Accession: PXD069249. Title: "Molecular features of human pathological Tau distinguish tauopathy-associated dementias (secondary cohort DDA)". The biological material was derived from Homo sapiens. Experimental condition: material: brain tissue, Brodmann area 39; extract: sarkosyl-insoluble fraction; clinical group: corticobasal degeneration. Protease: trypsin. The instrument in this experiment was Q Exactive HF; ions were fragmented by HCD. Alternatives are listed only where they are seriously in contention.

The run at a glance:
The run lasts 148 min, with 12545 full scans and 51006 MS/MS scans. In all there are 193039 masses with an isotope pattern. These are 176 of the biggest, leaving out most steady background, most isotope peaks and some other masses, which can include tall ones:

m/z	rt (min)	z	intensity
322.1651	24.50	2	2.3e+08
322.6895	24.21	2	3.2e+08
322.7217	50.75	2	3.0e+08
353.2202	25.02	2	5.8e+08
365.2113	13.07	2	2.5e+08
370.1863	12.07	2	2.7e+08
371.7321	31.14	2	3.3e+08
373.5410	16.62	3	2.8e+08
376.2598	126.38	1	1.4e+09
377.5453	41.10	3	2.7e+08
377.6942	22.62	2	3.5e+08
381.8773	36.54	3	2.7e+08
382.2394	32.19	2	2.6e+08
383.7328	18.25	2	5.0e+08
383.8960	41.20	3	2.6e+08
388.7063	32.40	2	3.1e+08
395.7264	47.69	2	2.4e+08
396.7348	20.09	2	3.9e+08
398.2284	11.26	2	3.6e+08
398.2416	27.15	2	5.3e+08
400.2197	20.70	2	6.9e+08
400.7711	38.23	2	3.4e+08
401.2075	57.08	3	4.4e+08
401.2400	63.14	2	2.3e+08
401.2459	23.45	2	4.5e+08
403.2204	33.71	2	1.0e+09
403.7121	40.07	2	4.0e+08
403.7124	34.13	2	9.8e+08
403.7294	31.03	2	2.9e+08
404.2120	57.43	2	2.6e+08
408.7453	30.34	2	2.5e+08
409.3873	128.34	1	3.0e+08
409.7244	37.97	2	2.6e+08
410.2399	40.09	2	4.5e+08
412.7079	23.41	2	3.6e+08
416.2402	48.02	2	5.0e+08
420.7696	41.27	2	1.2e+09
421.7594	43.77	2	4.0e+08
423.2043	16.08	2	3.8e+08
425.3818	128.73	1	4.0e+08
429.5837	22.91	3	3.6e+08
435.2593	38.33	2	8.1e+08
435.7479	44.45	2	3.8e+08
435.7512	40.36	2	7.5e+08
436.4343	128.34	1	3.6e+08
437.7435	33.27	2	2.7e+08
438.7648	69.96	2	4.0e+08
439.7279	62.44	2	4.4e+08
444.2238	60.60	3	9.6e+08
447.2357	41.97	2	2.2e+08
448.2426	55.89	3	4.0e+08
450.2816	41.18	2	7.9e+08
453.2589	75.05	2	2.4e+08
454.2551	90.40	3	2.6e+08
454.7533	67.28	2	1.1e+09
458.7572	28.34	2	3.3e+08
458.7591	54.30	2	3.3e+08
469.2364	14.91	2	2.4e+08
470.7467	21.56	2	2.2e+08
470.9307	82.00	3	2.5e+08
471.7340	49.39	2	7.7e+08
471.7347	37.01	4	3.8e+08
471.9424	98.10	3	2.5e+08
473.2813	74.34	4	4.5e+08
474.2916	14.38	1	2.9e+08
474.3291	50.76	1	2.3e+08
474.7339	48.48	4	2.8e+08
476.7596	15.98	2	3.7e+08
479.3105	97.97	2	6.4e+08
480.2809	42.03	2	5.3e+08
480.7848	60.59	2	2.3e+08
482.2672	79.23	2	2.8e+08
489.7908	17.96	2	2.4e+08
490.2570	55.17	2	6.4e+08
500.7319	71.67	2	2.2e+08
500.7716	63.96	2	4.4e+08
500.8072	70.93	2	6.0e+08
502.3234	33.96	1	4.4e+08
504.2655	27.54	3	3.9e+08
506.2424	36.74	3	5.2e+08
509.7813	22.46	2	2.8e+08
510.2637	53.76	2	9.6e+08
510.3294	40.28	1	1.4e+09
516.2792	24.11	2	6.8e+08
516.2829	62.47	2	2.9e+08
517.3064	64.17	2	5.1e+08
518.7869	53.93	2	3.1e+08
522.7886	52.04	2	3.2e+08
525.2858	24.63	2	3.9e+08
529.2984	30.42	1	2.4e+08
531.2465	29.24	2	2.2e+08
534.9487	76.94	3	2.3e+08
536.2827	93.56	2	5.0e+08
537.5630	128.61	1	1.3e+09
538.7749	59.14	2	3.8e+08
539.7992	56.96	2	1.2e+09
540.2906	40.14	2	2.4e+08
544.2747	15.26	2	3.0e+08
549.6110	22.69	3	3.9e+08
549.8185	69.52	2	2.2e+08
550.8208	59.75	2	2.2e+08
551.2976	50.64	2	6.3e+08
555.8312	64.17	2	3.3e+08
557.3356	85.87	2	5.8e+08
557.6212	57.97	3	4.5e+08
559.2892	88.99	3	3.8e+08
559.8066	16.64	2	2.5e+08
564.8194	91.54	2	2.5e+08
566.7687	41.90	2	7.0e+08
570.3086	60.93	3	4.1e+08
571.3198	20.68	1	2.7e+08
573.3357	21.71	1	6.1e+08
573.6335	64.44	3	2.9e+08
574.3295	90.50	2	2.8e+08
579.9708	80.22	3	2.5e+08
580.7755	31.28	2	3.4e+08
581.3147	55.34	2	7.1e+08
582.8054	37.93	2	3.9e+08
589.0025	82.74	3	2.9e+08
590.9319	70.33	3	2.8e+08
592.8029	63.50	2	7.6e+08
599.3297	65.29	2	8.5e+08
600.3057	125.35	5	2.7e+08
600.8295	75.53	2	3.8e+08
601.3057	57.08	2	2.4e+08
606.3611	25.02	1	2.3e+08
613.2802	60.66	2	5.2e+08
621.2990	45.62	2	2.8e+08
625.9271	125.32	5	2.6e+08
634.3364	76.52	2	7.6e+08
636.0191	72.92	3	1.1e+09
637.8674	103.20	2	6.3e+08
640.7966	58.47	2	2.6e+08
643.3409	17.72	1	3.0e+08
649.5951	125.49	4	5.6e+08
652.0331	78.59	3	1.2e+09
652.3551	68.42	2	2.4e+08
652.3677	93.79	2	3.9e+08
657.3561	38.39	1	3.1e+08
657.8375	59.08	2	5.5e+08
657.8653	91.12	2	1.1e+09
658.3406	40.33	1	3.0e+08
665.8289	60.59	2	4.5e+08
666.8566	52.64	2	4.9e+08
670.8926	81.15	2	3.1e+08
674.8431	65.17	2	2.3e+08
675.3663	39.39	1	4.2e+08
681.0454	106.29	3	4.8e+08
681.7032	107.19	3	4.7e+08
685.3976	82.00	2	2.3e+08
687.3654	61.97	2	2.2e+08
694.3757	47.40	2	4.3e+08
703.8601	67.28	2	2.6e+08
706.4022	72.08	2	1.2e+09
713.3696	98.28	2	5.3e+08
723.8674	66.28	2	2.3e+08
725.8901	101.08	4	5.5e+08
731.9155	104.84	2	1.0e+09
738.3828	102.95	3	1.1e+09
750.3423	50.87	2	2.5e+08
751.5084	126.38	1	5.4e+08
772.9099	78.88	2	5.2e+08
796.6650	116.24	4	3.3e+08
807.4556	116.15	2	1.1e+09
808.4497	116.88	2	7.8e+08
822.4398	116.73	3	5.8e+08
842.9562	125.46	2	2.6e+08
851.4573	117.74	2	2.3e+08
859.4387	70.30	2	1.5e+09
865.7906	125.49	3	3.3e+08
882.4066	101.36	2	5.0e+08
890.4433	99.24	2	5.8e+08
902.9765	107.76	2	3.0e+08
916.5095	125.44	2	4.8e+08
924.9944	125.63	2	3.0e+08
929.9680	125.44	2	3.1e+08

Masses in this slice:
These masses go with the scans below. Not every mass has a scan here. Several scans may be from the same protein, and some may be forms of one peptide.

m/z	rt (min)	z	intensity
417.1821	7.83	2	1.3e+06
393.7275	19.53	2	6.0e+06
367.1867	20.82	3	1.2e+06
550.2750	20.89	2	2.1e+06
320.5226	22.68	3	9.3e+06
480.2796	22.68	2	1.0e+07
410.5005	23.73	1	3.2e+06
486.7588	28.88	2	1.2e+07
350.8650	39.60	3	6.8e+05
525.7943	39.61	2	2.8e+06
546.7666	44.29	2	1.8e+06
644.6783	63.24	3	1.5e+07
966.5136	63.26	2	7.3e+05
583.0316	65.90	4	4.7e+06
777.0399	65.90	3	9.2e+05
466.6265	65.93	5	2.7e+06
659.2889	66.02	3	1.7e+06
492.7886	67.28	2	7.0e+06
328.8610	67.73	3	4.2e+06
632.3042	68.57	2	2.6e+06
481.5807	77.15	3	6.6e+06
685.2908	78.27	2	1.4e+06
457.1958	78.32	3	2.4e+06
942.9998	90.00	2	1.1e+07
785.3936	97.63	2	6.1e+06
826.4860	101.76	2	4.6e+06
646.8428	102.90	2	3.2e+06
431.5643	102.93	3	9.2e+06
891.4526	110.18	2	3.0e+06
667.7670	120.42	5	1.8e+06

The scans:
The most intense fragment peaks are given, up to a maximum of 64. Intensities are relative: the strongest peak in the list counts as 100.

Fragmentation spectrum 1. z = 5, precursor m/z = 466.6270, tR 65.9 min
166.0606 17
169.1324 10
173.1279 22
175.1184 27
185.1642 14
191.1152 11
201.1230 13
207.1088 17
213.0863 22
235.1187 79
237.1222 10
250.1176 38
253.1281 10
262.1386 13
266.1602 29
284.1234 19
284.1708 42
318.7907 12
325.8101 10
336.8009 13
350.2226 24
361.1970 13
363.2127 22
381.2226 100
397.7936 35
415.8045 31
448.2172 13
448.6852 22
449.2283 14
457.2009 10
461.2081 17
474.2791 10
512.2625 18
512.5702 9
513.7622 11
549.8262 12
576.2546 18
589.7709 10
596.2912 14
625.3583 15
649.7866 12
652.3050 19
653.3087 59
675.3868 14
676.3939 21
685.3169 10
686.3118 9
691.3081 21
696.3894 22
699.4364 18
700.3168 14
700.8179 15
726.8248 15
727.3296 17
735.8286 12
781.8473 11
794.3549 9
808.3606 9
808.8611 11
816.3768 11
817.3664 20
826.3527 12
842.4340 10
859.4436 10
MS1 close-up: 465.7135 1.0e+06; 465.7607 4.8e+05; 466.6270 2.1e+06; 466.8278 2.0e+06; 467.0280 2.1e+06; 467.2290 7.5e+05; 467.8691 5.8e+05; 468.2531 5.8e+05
Identified fragments:
y3+	381.2226
y2+	284.1708
y2-H2O+	266.1602
y3-H2O+	363.2127
y6+	696.3894
b15++	817.3664
b3+	284.1234
y4+	512.2625
b14-NH3++	727.3296
b14-H2O++	726.8248
y5+	625.3583
b14++	735.8286
b15-NH3++	808.8611
y3++	191.1152
y7+	859.4436
b13+++	457.2009
y7-NH3+	842.4340
b13++	685.3169
b15-H2O++	808.3606
Assignment: APDATADTGRHEFTYALMPHK
Match confidence: highly likely
Protein: Alpha-mannosidase 2C1 (MAN2C1, Q9NTJ4)

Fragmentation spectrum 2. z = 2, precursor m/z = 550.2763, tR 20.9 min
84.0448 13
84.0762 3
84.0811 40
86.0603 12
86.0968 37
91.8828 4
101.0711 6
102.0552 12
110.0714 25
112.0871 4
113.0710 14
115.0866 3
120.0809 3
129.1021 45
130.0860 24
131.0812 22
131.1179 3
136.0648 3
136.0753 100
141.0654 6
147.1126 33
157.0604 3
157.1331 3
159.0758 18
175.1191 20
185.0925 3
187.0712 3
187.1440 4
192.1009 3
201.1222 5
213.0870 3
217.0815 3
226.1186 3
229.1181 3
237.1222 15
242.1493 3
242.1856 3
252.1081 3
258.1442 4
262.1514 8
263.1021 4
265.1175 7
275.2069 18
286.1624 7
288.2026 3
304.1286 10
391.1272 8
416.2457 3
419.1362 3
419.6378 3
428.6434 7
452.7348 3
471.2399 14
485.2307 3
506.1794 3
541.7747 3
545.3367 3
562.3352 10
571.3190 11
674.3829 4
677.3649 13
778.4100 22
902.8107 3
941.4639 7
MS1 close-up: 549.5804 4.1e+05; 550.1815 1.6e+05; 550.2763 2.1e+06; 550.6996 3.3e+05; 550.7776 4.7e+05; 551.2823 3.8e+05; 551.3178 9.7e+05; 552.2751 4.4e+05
Identified fragments:
imm(Y)	136.0753
y1-H2O+	129.1021
imm(K-NH3)	84.0811
imm(L/I)	86.0968
y1+	147.1126
y1-NH3+	130.0860
y7+	778.4100
a2+	131.0812
y2+	275.2069
b2+	159.0758
internal TY-CO	237.1222
y8++	471.2399
y6+	677.3649
b3-H2O+	304.1286
y5+	562.3352
internal TDCA	391.1272
y8+	941.4639
internal TY	265.1175
b2-H2O+	141.0654
internal IK	242.1856
internal TD	217.0815
Assignment: GTYTDCAIKK
Match confidence: almost certain
Protein: Collagen alpha-1(VI) chain (COL6A1, P12109)

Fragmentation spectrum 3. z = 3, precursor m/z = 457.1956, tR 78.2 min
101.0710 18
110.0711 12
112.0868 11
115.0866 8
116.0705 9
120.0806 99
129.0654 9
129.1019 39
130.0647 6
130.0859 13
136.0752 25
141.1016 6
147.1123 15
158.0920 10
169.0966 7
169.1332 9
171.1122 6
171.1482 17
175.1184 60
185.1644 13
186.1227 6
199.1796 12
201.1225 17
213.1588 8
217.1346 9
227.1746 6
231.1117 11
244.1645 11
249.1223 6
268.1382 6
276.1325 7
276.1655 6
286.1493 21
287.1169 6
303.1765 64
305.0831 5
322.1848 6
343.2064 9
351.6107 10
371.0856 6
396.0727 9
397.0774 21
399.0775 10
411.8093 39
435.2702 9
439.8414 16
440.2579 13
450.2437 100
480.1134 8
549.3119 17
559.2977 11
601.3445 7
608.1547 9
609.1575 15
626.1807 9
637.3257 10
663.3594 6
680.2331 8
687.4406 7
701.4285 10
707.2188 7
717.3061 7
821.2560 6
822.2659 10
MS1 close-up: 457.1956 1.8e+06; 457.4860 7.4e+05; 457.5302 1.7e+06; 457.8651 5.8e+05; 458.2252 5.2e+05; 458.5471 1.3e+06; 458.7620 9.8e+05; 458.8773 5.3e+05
Identified fragments:
y3+	450.2437
imm(F)	120.0806
y2+	303.1765
y1+	175.1184
y2-NH3+	286.1493
imm(Q)	101.0710
y4+	549.3119
imm(R-NH3)	112.0868
y1-NH3+	158.0920
b3+	396.0727
b5+	608.1547
internal FQ	276.1325
b6+	707.2188
y5+	663.3594
b7+	821.2560
Assignment: DLNPDVNVFQR and an iron(III) ion in place of three protons (+52.911 Da), position not fixed by the fragments
Match confidence: highly likely
Protein: V-type proton ATPase 116 kDa subunit a 1 (ATP6V0A1, Q93050)

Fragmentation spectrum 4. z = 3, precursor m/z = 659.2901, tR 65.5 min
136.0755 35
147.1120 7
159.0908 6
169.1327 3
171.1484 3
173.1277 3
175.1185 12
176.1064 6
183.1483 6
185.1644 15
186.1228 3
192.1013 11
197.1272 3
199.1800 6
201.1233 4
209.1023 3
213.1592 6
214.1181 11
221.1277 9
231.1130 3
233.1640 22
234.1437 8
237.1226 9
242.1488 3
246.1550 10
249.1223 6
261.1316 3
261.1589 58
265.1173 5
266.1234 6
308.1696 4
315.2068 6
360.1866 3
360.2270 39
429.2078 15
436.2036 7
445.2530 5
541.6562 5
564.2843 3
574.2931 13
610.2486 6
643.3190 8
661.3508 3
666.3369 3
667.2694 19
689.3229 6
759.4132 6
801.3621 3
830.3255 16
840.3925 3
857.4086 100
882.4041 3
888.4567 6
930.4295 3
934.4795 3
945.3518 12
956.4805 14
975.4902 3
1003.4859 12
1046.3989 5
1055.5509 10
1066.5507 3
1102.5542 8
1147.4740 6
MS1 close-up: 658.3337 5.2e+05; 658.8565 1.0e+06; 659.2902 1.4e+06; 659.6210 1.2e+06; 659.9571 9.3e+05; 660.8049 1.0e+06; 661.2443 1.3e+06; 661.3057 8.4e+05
Identified fragments:
imm(Y)	136.0755
y6+	667.2694
y7+	830.3255
y8+	945.3518
a2+	237.1226
y2+	234.1437
b6+	643.3190
y1+	147.1120
y4+	436.2036
imm(W)	159.0908
y10+	1147.4740
y5+	610.2486
internal GHA	266.1234
y9+	1046.3989
b2+	265.1173
internal IGH	308.1696
b8+	930.4295
b3-H2O+	360.1866
Assignment: YTIGHAWTTDYGC(pam)SDSK
Match confidence: almost certain
Protein: Prolyl endopeptidase (PREP, P48147)

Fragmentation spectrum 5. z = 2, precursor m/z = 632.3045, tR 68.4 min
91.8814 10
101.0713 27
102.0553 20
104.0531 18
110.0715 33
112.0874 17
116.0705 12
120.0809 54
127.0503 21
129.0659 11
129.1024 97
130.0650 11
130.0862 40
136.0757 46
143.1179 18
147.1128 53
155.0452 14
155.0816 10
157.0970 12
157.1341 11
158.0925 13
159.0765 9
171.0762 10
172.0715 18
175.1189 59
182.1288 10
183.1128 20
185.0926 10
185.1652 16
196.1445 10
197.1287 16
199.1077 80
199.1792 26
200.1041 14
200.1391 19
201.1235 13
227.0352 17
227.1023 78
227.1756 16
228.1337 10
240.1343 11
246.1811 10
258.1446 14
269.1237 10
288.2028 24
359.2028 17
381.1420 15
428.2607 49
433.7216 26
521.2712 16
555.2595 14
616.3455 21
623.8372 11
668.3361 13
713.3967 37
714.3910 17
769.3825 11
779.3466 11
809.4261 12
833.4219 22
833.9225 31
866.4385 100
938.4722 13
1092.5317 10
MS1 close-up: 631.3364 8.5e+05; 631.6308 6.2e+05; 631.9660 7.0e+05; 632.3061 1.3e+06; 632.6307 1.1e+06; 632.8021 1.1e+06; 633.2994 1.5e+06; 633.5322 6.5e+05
Identified fragments:
y7+	866.4385
y1-H2O+	129.1024
imm(F)	120.0809
y1+	147.1128
y1-NH3+	130.0862
y7++	433.7216
imm(E)	102.0553
b2+	172.0715
y4+	521.2712
b4-NH3+	381.1420
b2-NH3+	155.0452
y5+	668.3361
y6+	769.3825
b3+	269.1237
y9+	1092.5317
Assignment: GNPEPTFSWTK
Match confidence: almost certain
Protein: Neural cell adhesion molecule L1-like protein (CHL1, O00533)

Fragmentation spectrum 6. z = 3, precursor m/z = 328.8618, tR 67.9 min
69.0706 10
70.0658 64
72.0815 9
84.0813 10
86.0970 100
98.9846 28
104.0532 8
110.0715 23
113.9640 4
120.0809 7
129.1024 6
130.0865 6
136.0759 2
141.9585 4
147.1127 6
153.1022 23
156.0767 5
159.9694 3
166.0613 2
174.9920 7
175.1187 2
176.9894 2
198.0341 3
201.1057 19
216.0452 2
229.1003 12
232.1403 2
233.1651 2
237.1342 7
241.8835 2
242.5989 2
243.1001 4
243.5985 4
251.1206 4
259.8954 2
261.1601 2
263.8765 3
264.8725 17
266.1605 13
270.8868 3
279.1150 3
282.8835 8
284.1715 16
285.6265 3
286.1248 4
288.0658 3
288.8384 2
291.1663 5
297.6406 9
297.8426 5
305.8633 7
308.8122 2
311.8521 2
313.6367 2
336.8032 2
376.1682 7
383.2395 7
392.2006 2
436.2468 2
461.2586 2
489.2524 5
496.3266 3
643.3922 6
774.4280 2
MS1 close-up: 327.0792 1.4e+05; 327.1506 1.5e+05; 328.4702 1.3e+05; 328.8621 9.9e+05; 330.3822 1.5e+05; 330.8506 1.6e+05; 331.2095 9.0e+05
Identified fragments:
imm(L/I)	86.0970
imm(P)	70.0658
imm(H)	110.0715
internal PM-CO	201.1057
y2+	284.1715
y2-H2O+	266.1605
internal PM	229.1003
imm(K-NH3)	84.0813
imm(V)	72.0815
imm(M)	104.0532
imm(F)	120.0809
internal VH	237.1342
internal PMF	376.1682
y3+	383.2395
y1-H2O+	129.1024
y5+	643.3922
y1+	147.1127
y1-NH3+	130.0865
y7+++	291.1663
b4+	489.2524
internal MF-CO	251.1206
y4+	496.3266
internal MF	279.1150
internal MFI	392.2006
internal FI-CO	233.1651
a4+	461.2586
y6+	774.4280
y7++	436.2468
internal FI	261.1601
Assignment: IPMFIVHK
Match confidence: almost certain
Protein: Prolyl endopeptidase (PREP, P48147)

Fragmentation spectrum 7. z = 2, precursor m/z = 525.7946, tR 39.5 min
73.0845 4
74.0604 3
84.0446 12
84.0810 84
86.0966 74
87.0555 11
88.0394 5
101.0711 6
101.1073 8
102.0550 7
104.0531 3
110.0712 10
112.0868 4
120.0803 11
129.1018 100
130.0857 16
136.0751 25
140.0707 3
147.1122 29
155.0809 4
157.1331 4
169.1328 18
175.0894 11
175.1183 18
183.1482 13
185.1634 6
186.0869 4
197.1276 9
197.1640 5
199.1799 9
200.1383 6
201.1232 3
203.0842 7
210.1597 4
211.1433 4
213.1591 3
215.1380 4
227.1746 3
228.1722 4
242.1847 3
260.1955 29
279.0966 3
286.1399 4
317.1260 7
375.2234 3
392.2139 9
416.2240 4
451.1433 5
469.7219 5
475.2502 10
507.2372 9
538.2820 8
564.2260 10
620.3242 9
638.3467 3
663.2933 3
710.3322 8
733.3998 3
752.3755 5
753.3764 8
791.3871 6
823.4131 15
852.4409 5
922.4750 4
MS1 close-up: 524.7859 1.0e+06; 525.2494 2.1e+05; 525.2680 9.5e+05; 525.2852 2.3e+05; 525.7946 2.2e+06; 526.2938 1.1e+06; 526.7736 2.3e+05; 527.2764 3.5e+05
Identified fragments:
y1-H2O+	129.1018
imm(K-NH3)	84.0810
imm(L/I)	86.0966
y1+	147.1122
y2+	260.1955
imm(Y)	136.0751
y1-NH3+	130.0857
y7+	823.4131
y4+	538.2820
a1+	101.1073
y6+	710.3322
b7+	791.3871
imm(D)	88.0394
internal GDYD	451.1433
b2+	228.1722
internal LGD	286.1399
y8+	922.4750
b2-H2O+	210.1597
b2-NH3+	211.1433
y3+	375.2234
y2-H2O+	242.1847
Assignment: KVLGDYDIK
Match confidence: almost certain
Protein: Synapsin-2 (SYN2, Q92777)

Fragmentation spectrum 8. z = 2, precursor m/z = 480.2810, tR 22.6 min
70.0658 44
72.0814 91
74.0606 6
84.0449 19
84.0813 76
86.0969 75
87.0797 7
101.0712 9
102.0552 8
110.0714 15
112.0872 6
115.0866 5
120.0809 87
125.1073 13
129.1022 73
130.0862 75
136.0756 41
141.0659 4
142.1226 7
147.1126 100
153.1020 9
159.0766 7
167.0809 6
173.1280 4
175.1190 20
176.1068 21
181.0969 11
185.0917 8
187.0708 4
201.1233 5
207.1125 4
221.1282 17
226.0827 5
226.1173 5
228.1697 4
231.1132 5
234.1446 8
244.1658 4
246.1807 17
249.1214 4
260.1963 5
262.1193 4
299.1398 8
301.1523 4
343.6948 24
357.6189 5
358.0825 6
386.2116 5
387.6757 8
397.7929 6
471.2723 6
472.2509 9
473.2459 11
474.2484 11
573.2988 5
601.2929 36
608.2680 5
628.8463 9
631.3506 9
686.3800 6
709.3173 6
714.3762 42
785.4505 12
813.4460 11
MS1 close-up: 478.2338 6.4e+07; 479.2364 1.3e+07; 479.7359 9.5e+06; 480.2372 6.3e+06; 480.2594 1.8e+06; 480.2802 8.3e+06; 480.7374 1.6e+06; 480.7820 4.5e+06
Identified fragments:
y1+	147.1126
imm(V)	72.0814
imm(K-NH3)	84.0813
y1-NH3+	130.0862
imm(L/I)	86.0969
y1-H2O+	129.1022
b6+	714.3762
b5+	601.2929
imm(E-H2O)	84.0449
y2+	246.1807
a7+	785.4505
b7+	813.4460
b4+	472.2509
imm(E)	102.0552
a6+	686.3800
imm(R-NH3)	112.0872
prec-H2O++	471.2723
a5+	573.2988
b2+	201.1233
b5++	301.1523
y2-H2O+	228.1697
a2+	173.1280
Assignment: LSRDELVK
Match confidence: almost certain
Protein: Collagen alpha-1(VI) chain (COL6A1, P12109)

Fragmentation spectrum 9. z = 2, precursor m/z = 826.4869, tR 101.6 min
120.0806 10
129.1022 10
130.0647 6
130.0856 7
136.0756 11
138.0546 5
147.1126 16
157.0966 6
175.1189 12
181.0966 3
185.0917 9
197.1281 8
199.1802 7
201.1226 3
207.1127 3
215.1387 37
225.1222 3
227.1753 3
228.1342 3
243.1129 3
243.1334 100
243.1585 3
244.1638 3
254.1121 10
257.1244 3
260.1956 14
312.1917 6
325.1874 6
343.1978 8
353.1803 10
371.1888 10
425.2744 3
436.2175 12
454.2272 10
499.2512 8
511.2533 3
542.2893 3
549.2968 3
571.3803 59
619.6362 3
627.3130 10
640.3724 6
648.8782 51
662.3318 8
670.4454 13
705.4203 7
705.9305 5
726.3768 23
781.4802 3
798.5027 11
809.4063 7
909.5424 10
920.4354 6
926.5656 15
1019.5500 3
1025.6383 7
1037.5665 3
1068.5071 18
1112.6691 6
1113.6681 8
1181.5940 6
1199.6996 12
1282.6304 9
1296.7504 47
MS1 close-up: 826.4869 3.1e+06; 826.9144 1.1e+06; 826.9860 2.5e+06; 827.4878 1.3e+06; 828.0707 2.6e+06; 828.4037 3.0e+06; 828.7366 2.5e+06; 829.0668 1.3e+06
Identified fragments:
b2+	243.1334
y5+	571.3803
y12++	648.8782
y12+	1296.7504
a2+	215.1387
y1+	147.1126
y8+	926.5656
y2+	260.1956
y6+	670.4454
y11+	1199.6996
y7+	798.5027
y1-H2O+	129.1022
y8-NH3+	909.5424
internal PSSVQQ	627.3130
internal PSSV	371.1888
internal PS	185.0917
internal VP	197.1281
y10+ isotope	1113.6681
internal PSSVQ	499.2512
y13++	705.4203
y1-NH3+	130.0856
y9+	1025.6383
internal II-CO	199.1802
y10+	1112.6691
internal QVP	325.1874
internal PS-CO	157.0966
internal PTI	312.1917
internal PTII	425.2744
b2-H2O+	225.1222
internal II	227.1753
y7-NH3+	781.4802
internal QQ	257.1244
internal VQ	228.1342
Assignment: IEIPSSVQQVPTIIK
Match confidence: almost certain
Protein: Neural cell adhesion molecule L1-like protein (CHL1, O00533)

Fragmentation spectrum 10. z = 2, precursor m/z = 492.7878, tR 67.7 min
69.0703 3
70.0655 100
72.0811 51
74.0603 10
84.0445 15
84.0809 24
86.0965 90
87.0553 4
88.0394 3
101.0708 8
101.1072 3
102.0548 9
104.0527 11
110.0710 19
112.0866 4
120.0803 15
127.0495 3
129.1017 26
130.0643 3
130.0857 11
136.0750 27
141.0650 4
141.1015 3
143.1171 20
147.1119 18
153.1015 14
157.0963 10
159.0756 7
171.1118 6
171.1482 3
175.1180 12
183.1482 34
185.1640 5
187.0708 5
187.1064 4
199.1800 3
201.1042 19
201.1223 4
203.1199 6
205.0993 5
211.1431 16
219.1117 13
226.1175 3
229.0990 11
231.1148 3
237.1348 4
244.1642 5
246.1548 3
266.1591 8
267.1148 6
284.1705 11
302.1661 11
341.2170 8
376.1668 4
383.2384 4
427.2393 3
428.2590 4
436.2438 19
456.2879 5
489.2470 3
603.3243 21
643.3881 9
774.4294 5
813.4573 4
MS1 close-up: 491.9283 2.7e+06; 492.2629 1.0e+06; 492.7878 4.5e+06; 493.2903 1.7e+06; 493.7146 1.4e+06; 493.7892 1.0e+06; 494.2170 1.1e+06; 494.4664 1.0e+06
The same neutral mass as scan 6, in a different charge state and at about the same time. The peaks in common include that scan's b4+, y1+, y2+, y3+, y5+, y6+ and y7++.
Identified fragments:
imm(P)	70.0655
imm(L/I)	86.0965
imm(V)	72.0811
a2+	183.1482
y1-H2O+	129.1017
imm(K-NH3)	84.0809
internal PM-CO	201.1042
imm(H)	110.0710
y7++	436.2438
y1+	147.1119
b2+	211.1431
imm(F)	120.0803
internal PM	229.0990
y2+	284.1705
y1-NH3+	130.0857
imm(M)	104.0527
y5+	643.3881
y2-H2O+	266.1591
y6+	774.4294
internal PMF	376.1668
internal VH	237.1348
y3+	383.2384
b4+	489.2470
imm(K)	101.1072
Assignment: IPMFIVHK
Match confidence: almost certain
Protein: Prolyl endopeptidase (PREP, P48147)

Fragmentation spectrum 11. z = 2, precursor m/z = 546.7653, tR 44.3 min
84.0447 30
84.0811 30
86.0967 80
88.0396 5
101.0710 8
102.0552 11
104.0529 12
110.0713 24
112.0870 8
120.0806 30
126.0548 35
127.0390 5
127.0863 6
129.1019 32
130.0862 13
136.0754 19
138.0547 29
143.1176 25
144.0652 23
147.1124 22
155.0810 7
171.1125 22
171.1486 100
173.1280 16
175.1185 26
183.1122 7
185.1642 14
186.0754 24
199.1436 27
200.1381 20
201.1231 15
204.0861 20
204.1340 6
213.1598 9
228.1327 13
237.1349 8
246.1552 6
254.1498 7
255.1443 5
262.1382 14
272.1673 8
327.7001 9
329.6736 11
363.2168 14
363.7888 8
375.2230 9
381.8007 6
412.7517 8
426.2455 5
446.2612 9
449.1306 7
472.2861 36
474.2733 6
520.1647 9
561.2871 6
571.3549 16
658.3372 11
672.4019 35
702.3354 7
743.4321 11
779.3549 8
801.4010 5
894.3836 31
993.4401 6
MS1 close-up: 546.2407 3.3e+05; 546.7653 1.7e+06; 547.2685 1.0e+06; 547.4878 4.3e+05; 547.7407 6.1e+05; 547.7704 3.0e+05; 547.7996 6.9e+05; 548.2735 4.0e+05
Identified fragments:
a2+	171.1486
imm(L/I)	86.0967
y1-H2O+	129.1019
y8+	894.3836
imm(K-NH3)	84.0811
b2+	199.1436
y1+	147.1124
y2+	262.1382
y1-NH3+	130.0862
imm(M)	104.0529
y4+	446.2612
y3+	375.2230
y7+	779.3549
internal DSMD	449.1306
y5+	561.2871
imm(D)	88.0396
Assignment: VVDSMDALDK
Match confidence: almost certain
Protein: Large ribosomal subunit protein uL29m (MRPL47, Q9HD33)

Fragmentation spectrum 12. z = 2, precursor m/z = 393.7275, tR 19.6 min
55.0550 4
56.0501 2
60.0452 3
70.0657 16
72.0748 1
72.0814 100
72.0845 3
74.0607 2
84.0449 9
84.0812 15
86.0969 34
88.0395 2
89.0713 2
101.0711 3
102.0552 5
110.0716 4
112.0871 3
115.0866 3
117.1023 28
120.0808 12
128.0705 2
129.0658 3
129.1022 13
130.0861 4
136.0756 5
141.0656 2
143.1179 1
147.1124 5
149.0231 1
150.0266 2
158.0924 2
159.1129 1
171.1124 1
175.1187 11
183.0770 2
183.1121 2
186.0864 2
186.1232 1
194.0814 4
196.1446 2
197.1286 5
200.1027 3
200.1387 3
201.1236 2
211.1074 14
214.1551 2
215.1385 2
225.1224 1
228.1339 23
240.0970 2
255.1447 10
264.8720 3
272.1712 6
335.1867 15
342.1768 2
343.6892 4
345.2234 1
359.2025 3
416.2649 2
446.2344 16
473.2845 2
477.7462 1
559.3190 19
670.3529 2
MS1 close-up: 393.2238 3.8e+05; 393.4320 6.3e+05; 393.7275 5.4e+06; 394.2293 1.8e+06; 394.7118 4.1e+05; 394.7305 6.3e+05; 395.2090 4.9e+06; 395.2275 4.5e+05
Identified fragments:
imm(V)	72.0814
imm(L/I)	86.0969
b2+	228.1339
y5+	559.3190
y4+	446.2344
imm(P)	70.0657
y6-H2O++	335.1867
b2-NH3+	211.1074
y1+	175.1187
y2-NH3+	255.1447
imm(Q-NH3)	84.0449
y2+	272.1712
y3+	359.2025
a2+	200.1387
imm(Q)	101.0711
imm(S)	60.0452
imm(R-NH3)	112.0871
y1-NH3+	158.0924
y6-NH3+	670.3529
internal LS-H2O	183.1121
y3-NH3+	342.1768
internal LS	201.1236
Assignment: VQLSSPR
Match confidence: almost certain
Protein: Alpha-mannosidase 2C1 (MAN2C1, Q9NTJ4)

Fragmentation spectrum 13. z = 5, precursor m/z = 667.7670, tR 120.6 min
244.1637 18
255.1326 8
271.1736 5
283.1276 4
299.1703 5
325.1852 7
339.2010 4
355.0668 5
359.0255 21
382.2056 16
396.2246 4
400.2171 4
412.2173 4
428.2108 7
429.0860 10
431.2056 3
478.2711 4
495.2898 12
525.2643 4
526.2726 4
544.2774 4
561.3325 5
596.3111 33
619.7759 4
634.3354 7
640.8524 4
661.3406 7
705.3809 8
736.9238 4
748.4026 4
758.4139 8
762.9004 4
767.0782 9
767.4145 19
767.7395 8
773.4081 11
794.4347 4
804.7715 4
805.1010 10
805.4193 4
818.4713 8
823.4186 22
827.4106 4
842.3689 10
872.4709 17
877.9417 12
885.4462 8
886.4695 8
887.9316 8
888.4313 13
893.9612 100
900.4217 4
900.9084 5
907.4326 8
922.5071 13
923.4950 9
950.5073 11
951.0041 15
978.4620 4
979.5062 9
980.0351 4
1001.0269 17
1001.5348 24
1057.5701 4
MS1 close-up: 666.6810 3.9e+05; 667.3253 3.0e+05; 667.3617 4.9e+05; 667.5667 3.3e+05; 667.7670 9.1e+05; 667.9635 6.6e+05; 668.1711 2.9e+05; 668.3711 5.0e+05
Identified fragments: none
Assignment: no reliable match

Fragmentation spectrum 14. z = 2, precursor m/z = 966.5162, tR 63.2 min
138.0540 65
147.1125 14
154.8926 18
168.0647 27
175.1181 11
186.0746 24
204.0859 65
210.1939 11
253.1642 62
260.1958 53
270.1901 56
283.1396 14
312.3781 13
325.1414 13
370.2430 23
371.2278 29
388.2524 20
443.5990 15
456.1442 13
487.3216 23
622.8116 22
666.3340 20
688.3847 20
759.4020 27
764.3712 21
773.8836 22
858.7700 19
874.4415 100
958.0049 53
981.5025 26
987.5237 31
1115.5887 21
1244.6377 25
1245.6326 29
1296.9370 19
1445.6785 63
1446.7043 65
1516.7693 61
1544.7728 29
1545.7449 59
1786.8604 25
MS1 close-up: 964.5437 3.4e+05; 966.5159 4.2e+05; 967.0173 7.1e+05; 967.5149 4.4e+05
Identified fragments:
b7+	874.4415
b12+	1445.6785
b2-NH3+	253.1642
a13+	1516.7693
b2+	270.1901
y2+	260.1958
prec-NH3++	958.0049
b8+	987.5237
y3-NH3+	371.2278
b10+ isotope	1245.6326
b13+	1544.7728
b6+	759.4020
b10+	1244.6377
y4+	487.3216
y3-H2O+	370.2430
b10++	622.8116
b9+	1115.5887
b13-NH3++	764.3712
y3+	388.2524
b11++	666.3340
y1+	147.1125
Assignment: LRPQTYDLQESNVQLK
Match confidence: almost certain
Protein: Septin-8 (SEPTIN8, Q92599)

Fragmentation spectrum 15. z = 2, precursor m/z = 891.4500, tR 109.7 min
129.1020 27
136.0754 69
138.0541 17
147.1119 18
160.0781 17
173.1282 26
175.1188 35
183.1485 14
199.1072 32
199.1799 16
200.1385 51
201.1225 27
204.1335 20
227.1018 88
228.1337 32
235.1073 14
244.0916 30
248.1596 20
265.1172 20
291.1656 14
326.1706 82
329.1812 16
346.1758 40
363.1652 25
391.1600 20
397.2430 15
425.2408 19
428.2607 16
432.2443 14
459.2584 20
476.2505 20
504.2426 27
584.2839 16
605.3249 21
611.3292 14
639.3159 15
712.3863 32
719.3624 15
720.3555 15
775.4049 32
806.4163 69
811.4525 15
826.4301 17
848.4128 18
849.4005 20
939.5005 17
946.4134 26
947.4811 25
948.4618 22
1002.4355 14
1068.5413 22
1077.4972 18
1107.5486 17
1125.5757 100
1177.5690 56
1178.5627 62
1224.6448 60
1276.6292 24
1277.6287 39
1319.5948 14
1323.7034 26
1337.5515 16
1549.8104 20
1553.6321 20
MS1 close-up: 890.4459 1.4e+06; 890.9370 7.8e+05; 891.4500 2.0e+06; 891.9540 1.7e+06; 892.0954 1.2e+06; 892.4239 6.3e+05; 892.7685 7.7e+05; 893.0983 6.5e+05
Identified fragments:
y10+	1125.5757
internal PEV	326.1706
imm(Y)	136.0754
y11+	1224.6448
y14++	775.4049
y6+	712.3863
y1-H2O+	129.1020
y12+	1323.7034
y9+	1068.5413
y2+	248.1596
y14+	1549.8104
internal PEVV	425.2408
y1+	147.1119
y10-H2O+	1107.5486
y8+	939.5005
internal QVT	329.1812
y7+	811.4525
b6-H2O+	639.3159
y5+	611.3292
Assignment: MTPEVVGEQVTSYLTK
Match confidence: almost certain
Protein: Cytosolic non-specific dipeptidase (CNDP2, Q96KP4)

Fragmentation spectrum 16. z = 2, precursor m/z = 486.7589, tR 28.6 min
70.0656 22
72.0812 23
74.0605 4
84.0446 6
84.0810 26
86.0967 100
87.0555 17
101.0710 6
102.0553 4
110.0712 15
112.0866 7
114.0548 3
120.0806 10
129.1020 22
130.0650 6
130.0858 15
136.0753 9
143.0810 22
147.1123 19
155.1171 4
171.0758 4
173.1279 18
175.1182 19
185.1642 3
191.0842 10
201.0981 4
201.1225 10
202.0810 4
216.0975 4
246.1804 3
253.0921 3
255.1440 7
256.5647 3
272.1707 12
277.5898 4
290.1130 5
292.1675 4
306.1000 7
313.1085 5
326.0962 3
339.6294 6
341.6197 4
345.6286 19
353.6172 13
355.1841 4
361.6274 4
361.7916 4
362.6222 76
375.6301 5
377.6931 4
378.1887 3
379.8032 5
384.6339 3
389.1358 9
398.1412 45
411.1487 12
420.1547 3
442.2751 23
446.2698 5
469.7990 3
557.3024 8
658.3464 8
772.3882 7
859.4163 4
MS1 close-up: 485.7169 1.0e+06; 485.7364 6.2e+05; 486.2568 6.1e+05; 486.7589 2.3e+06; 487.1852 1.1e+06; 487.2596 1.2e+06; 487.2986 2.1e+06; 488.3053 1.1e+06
Identified fragments:
imm(L/I)	86.0967
y4+	442.2751
imm(P)	70.0656
y1+	175.1182
a2+	173.1279
imm(N)	87.0555
y2+	272.1707
b2+	201.1225
y6+	658.3464
y5+	557.3024
imm(R-NH3)	112.0866
y7+	772.3882
y2-NH3+	255.1440
imm(T)	74.0605
y8+	859.4163
y7-H2O++	377.6931
y7-NH3++	378.1887
Assignment: LSNTDGLPR
Match confidence: almost certain
Protein: Alpha-mannosidase 2C1 (MAN2C1, Q9NTJ4)

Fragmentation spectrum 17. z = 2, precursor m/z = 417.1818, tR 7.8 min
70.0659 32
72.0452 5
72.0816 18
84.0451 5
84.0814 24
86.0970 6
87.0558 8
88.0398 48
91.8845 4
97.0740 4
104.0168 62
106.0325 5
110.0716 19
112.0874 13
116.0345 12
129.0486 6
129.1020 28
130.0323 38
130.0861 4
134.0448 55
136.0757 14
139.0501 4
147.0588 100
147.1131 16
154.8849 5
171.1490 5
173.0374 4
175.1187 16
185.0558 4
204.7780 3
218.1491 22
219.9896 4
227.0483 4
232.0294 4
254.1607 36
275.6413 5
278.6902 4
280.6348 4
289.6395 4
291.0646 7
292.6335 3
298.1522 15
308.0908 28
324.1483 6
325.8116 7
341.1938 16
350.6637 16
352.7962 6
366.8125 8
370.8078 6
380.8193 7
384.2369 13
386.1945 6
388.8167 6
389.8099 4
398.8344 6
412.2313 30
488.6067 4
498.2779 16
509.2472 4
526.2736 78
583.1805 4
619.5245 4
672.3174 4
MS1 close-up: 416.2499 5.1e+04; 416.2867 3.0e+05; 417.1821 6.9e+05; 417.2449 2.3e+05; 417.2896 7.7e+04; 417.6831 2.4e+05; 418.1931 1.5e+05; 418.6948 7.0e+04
Identified fragments:
b5+	526.2736
y1+	134.0448
imm(D)	88.0398
b2+	254.1607
imm(P)	70.0659
b4+	412.2313
y2+	308.0908
b6++	350.6637
a5+	498.2779
b3+	341.1938
a4+	384.2369
imm(R-NH3)	112.0874
y1-H2O+	116.0345
imm(N)	87.0558
b5-NH3+	509.2472
Assignment: RPSANC(pam)D
Match confidence: highly likely
Protein: Glutamine synthetase (GLUL, P15104)

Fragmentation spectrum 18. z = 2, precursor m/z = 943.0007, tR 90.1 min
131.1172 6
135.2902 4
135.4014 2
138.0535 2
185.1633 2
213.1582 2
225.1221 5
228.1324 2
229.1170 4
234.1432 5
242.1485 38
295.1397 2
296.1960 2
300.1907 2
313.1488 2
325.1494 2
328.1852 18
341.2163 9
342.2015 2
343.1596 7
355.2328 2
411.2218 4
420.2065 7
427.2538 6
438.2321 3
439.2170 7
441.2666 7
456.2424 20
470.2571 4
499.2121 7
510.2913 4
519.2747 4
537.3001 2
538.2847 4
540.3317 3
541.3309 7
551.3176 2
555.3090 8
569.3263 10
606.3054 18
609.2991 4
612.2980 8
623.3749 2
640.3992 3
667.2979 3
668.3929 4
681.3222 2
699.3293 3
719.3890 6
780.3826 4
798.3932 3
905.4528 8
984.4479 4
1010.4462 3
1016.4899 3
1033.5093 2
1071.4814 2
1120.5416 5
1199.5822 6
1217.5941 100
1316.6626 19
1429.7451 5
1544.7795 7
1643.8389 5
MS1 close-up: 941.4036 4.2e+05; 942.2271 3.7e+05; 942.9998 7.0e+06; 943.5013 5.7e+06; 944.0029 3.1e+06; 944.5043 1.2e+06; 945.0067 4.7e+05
Identified fragments:
y12+	1217.5941
b2+	242.1485
b4+	456.2424
y13+	1316.6626
internal VDI	328.1852
y6+	606.3054
b5+	569.3263
b3+	341.2163
internal PSQGEI	612.2980
y9+	905.4528
internal PSQGE	499.2121
y4+	420.2065
b4-NH3+	439.2170
y15+	1544.7795
a5+	541.3309
internal QVD	343.1596
y7+	719.3890
y12-H2O+	1199.5822
internal VDIV	427.2538
y11+	1120.5416
y14+	1429.7451
b2-NH3+	225.1221
y16+	1643.8389
y2+	234.1432
y12++	609.2991
y5+	519.2747
internal DI	229.1170
b6+	668.3929
b4-H2O+	438.2321
y10-NH3+	1016.4899
a6+	640.3992
internal IV	213.1582
internal QV	228.1324
y10+	1033.5093
internal PSQ	313.1488
internal ISV	300.1907
b5-H2O+	551.3176
internal IV-CO	185.1633
internal PSQ-H2O	295.1397
Assignment: LQVDIVPSQGEISVGESK
Match confidence: almost certain
Protein: Neural cell adhesion molecule 1 (NCAM1, P13591)

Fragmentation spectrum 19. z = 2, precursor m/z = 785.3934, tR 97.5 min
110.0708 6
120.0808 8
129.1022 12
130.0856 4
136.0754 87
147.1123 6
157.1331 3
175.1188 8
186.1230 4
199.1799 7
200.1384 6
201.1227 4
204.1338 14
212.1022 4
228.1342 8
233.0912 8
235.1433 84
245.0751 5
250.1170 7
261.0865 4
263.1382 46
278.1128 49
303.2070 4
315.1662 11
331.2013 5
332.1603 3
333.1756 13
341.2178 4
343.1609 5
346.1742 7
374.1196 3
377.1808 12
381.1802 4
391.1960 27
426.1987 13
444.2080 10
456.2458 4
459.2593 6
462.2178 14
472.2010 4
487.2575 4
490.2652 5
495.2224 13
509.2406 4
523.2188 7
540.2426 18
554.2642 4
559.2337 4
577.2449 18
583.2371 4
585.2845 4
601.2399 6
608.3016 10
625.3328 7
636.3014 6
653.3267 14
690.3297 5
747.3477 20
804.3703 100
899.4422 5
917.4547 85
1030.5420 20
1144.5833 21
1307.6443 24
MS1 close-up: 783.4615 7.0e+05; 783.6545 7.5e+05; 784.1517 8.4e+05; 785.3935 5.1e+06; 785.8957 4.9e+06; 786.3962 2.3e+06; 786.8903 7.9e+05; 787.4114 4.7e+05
Identified fragments:
y6-H2O+	804.3703
imm(Y)	136.0754
a2+	235.1433
b2+	263.1382
y10+	1307.6443
b9-H2O+	1144.5833
b8-NH3+	1030.5420
y1-H2O+	129.1022
y4+	523.2188
y1+	147.1123
y1-NH3+	130.0856
Assignment: YVLIQMLWDNM(ox)K
Match confidence: more likely than not
Protein: C-myc promoter-binding protein (DENND4A, Q7Z401), if the peptide is right

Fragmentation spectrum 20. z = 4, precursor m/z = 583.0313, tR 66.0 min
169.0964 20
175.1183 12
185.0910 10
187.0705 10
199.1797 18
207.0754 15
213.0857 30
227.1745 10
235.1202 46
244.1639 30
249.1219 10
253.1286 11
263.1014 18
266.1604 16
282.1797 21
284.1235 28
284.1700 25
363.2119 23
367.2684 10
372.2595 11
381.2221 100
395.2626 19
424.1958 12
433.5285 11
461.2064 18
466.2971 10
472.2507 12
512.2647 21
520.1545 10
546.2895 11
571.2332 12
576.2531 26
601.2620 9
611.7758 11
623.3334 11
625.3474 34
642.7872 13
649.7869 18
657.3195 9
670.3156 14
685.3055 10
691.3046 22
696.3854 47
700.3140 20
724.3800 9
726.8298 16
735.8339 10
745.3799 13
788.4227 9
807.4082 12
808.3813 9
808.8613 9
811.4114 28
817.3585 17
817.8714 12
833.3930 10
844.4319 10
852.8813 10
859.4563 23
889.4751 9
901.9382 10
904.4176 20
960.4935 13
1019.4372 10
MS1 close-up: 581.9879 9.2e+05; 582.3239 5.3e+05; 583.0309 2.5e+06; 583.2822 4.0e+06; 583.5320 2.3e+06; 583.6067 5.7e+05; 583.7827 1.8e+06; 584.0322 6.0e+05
The same neutral mass as scan 1, at another charge and at about the same time. Shared peaks include that scan's b14++, b15++, y2+, y3+, y4+, y5+, y6+ and y7+.
Identified fragments:
y3+	381.2221
y6+	696.3854
y5+	625.3474
b3+	284.1235
y2+	284.1700
y7+	859.4563
y3-H2O+	363.2119
y4+	512.2647
b2+	169.0964
b15++	817.3585
b14-H2O++	726.8298
y2-H2O+	266.1604
y8+	960.4935
internal PDATAD	571.2332
b12++	611.7758
b16++	852.8813
y14++	844.4319
b13++	685.3055
y15++	901.9382
b14++	735.8339
b15-NH3++	808.8613
Assignment: APDATADTGRHEFTYALMPHK
Match confidence: almost certain
Protein: Alpha-mannosidase 2C1 (MAN2C1, Q9NTJ4)

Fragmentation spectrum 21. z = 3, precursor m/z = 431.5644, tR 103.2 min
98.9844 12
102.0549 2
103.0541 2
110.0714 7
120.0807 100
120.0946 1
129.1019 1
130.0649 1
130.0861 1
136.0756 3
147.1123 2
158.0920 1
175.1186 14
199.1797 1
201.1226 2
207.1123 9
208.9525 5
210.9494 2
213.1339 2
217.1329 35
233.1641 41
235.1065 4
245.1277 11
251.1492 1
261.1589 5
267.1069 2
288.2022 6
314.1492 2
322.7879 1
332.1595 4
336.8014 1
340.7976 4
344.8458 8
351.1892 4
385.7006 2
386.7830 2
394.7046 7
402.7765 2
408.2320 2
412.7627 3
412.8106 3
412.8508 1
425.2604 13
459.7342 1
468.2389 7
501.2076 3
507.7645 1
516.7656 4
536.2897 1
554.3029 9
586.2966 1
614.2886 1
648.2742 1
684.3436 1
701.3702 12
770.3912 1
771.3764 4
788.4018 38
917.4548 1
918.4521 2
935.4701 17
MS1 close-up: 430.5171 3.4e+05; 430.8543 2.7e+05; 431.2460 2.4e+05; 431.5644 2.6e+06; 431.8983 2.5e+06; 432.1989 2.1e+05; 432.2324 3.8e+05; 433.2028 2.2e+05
Identified fragments:
imm(F)	120.0807
a2+	233.1641
y6+	788.4018
internal PF-CO	217.1329
y7+	935.4701
y1+	175.1186
y3+	425.2604
y5+	701.3702
internal PF	245.1277
y4+	554.3029
internal FS-CO	207.1123
y8+++	344.8458
y6++	394.7046
y7++	468.2389
imm(H)	110.0714
y2+	288.2022
b2+	261.1589
y8++	516.7656
internal FS	235.1065
y5++	351.1892
y6-NH3+	771.3764
internal PFS	332.1595
internal SFEH	501.2076
imm(E)	102.0549
y3++	213.1339
y7-NH3+	918.4521
y3-NH3+	408.2320
internal PFS-H2O	314.1492
internal EH	267.1069
y6-H2O++	385.7006
y8-H2O++	507.7645
y6-H2O+	770.3912
y7-H2O+	917.4548
internal HI	251.1492
y1-NH3+	158.0920
y4-H2O+	536.2897
y5-NH3+	684.3436
Assignment: FLPFSFEHIR
Match confidence: almost certain
Protein: V-type proton ATPase 116 kDa subunit a 1 (ATP6V0A1, Q93050)

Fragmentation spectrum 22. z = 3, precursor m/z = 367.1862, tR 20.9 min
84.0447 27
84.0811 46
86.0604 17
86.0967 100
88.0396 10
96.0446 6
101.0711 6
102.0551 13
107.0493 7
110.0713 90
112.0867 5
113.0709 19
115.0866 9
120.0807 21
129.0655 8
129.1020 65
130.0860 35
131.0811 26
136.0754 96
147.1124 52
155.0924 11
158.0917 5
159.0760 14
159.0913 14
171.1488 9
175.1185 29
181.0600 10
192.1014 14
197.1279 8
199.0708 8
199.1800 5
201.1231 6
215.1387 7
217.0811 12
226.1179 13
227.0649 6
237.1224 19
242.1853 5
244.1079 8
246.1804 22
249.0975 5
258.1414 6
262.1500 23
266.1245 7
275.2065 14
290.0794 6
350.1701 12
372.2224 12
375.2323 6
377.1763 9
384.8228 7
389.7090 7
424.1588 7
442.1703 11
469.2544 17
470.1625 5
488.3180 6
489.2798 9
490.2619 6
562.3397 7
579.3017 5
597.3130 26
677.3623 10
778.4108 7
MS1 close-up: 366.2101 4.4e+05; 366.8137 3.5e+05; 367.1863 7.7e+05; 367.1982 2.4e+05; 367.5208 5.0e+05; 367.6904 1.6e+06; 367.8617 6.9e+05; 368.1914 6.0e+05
The same neutral mass as scan 2, in a different charge state and at about the same time. The peaks in common include that scan's b2+, y1+, y2+, y5+, y6+ and y7+.
Identified fragments:
imm(L/I)	86.0967
imm(Y)	136.0754
y1-H2O+	129.1020
y1+	147.1124
imm(K-NH3)	84.0811
y1-NH3+	130.0860
a2+	131.0811
b2+	159.0760
y2+	275.2065
imm(D)	88.0396
y6+	677.3623
y7+	778.4108
y7++	389.7090
y5+	562.3397
internal DCA	290.0794
Assignment: GTYTDCAIKK
Match confidence: almost certain
Protein: Collagen alpha-1(VI) chain (COL6A1, P12109)

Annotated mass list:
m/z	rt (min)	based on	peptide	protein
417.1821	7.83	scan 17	RPSANC(pam)D	GLUL
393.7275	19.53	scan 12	VQLSSPR	MAN2C1
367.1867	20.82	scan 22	GTYTDCAIKK	COL6A1
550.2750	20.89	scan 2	GTYTDCAIKK	COL6A1
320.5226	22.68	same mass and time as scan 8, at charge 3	LSRDELVK	COL6A1
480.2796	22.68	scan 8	LSRDELVK	COL6A1
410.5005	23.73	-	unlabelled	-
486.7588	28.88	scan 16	LSNTDGLPR	MAN2C1
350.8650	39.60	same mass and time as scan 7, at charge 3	KVLGDYDIK	SYN2
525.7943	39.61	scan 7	KVLGDYDIK	SYN2
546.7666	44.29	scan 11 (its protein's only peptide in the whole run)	VVDSMDALDK	MRPL47 (rests on one peptide)
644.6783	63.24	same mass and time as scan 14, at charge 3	LRPQTYDLQESNVQLK	SEPTIN8
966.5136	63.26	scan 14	LRPQTYDLQESNVQLK	SEPTIN8
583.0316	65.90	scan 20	APDATADTGRHEFTYALMPHK	MAN2C1
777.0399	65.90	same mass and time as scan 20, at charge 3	APDATADTGRHEFTYALMPHK	MAN2C1
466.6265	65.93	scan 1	APDATADTGRHEFTYALMPHK	MAN2C1
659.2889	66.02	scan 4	YTIGHAWTTDYGC(pam)SDSK	PREP
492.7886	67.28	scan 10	IPMFIVHK	PREP
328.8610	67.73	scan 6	IPMFIVHK	PREP
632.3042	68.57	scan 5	GNPEPTFSWTK	CHL1
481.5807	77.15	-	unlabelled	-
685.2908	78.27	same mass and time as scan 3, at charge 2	DLNPDVNVFQR with an iron(III) ion in place of three protons (+52.911 Da) (unlocalised)	ATP6V0A1
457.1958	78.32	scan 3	DLNPDVNVFQR plus an iron(III) ion in place of three protons (+52.911 Da), site not determined	ATP6V0A1
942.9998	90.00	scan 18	LQVDIVPSQGEISVGESK	NCAM1
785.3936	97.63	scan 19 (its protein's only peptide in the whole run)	YVLIQMLWDNM(ox)K (uncertain)	DENND4A, if the peptide is right (rests on one peptide)
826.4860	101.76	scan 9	IEIPSSVQQVPTIIK	CHL1
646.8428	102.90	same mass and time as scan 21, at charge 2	FLPFSFEHIR	ATP6V0A1
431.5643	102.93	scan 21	FLPFSFEHIR	ATP6V0A1
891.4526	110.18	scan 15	MTPEVVGEQVTSYLTK	CNDP2
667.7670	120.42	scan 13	unlabelled	-

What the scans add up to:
- Scans 1, 12, 16 and 20: 3 peptides of Alpha-mannosidase 2C1 (MAN2C1, Q9NTJ4). These scans cover residues 479-494 and 892-912 of its 1040 residues.
- Scans 2, 8 and 22: 2 peptides of Collagen alpha-1(VI) chain (COL6A1, P12109). These scans cover residues 126-135 and 645-652 of its 1028 residues.
- Scans 3 and 21: 2 peptides of V-type proton ATPase 116 kDa subunit a 1 (ATP6V0A1, Q93050). These scans cover residues 39-49 and 822-831 of its 837 residues.
- Scans 4, 6 and 10: 2 peptides of Prolyl endopeptidase (PREP, P48147). These scans cover residues 450-457 and 589-605 of its 710 residues.
- Scans 5 and 9: 2 peptides of Neural cell adhesion molecule L1-like protein (CHL1, O00533). These scans cover residues 25-39 and 61-71 of its 1208 residues.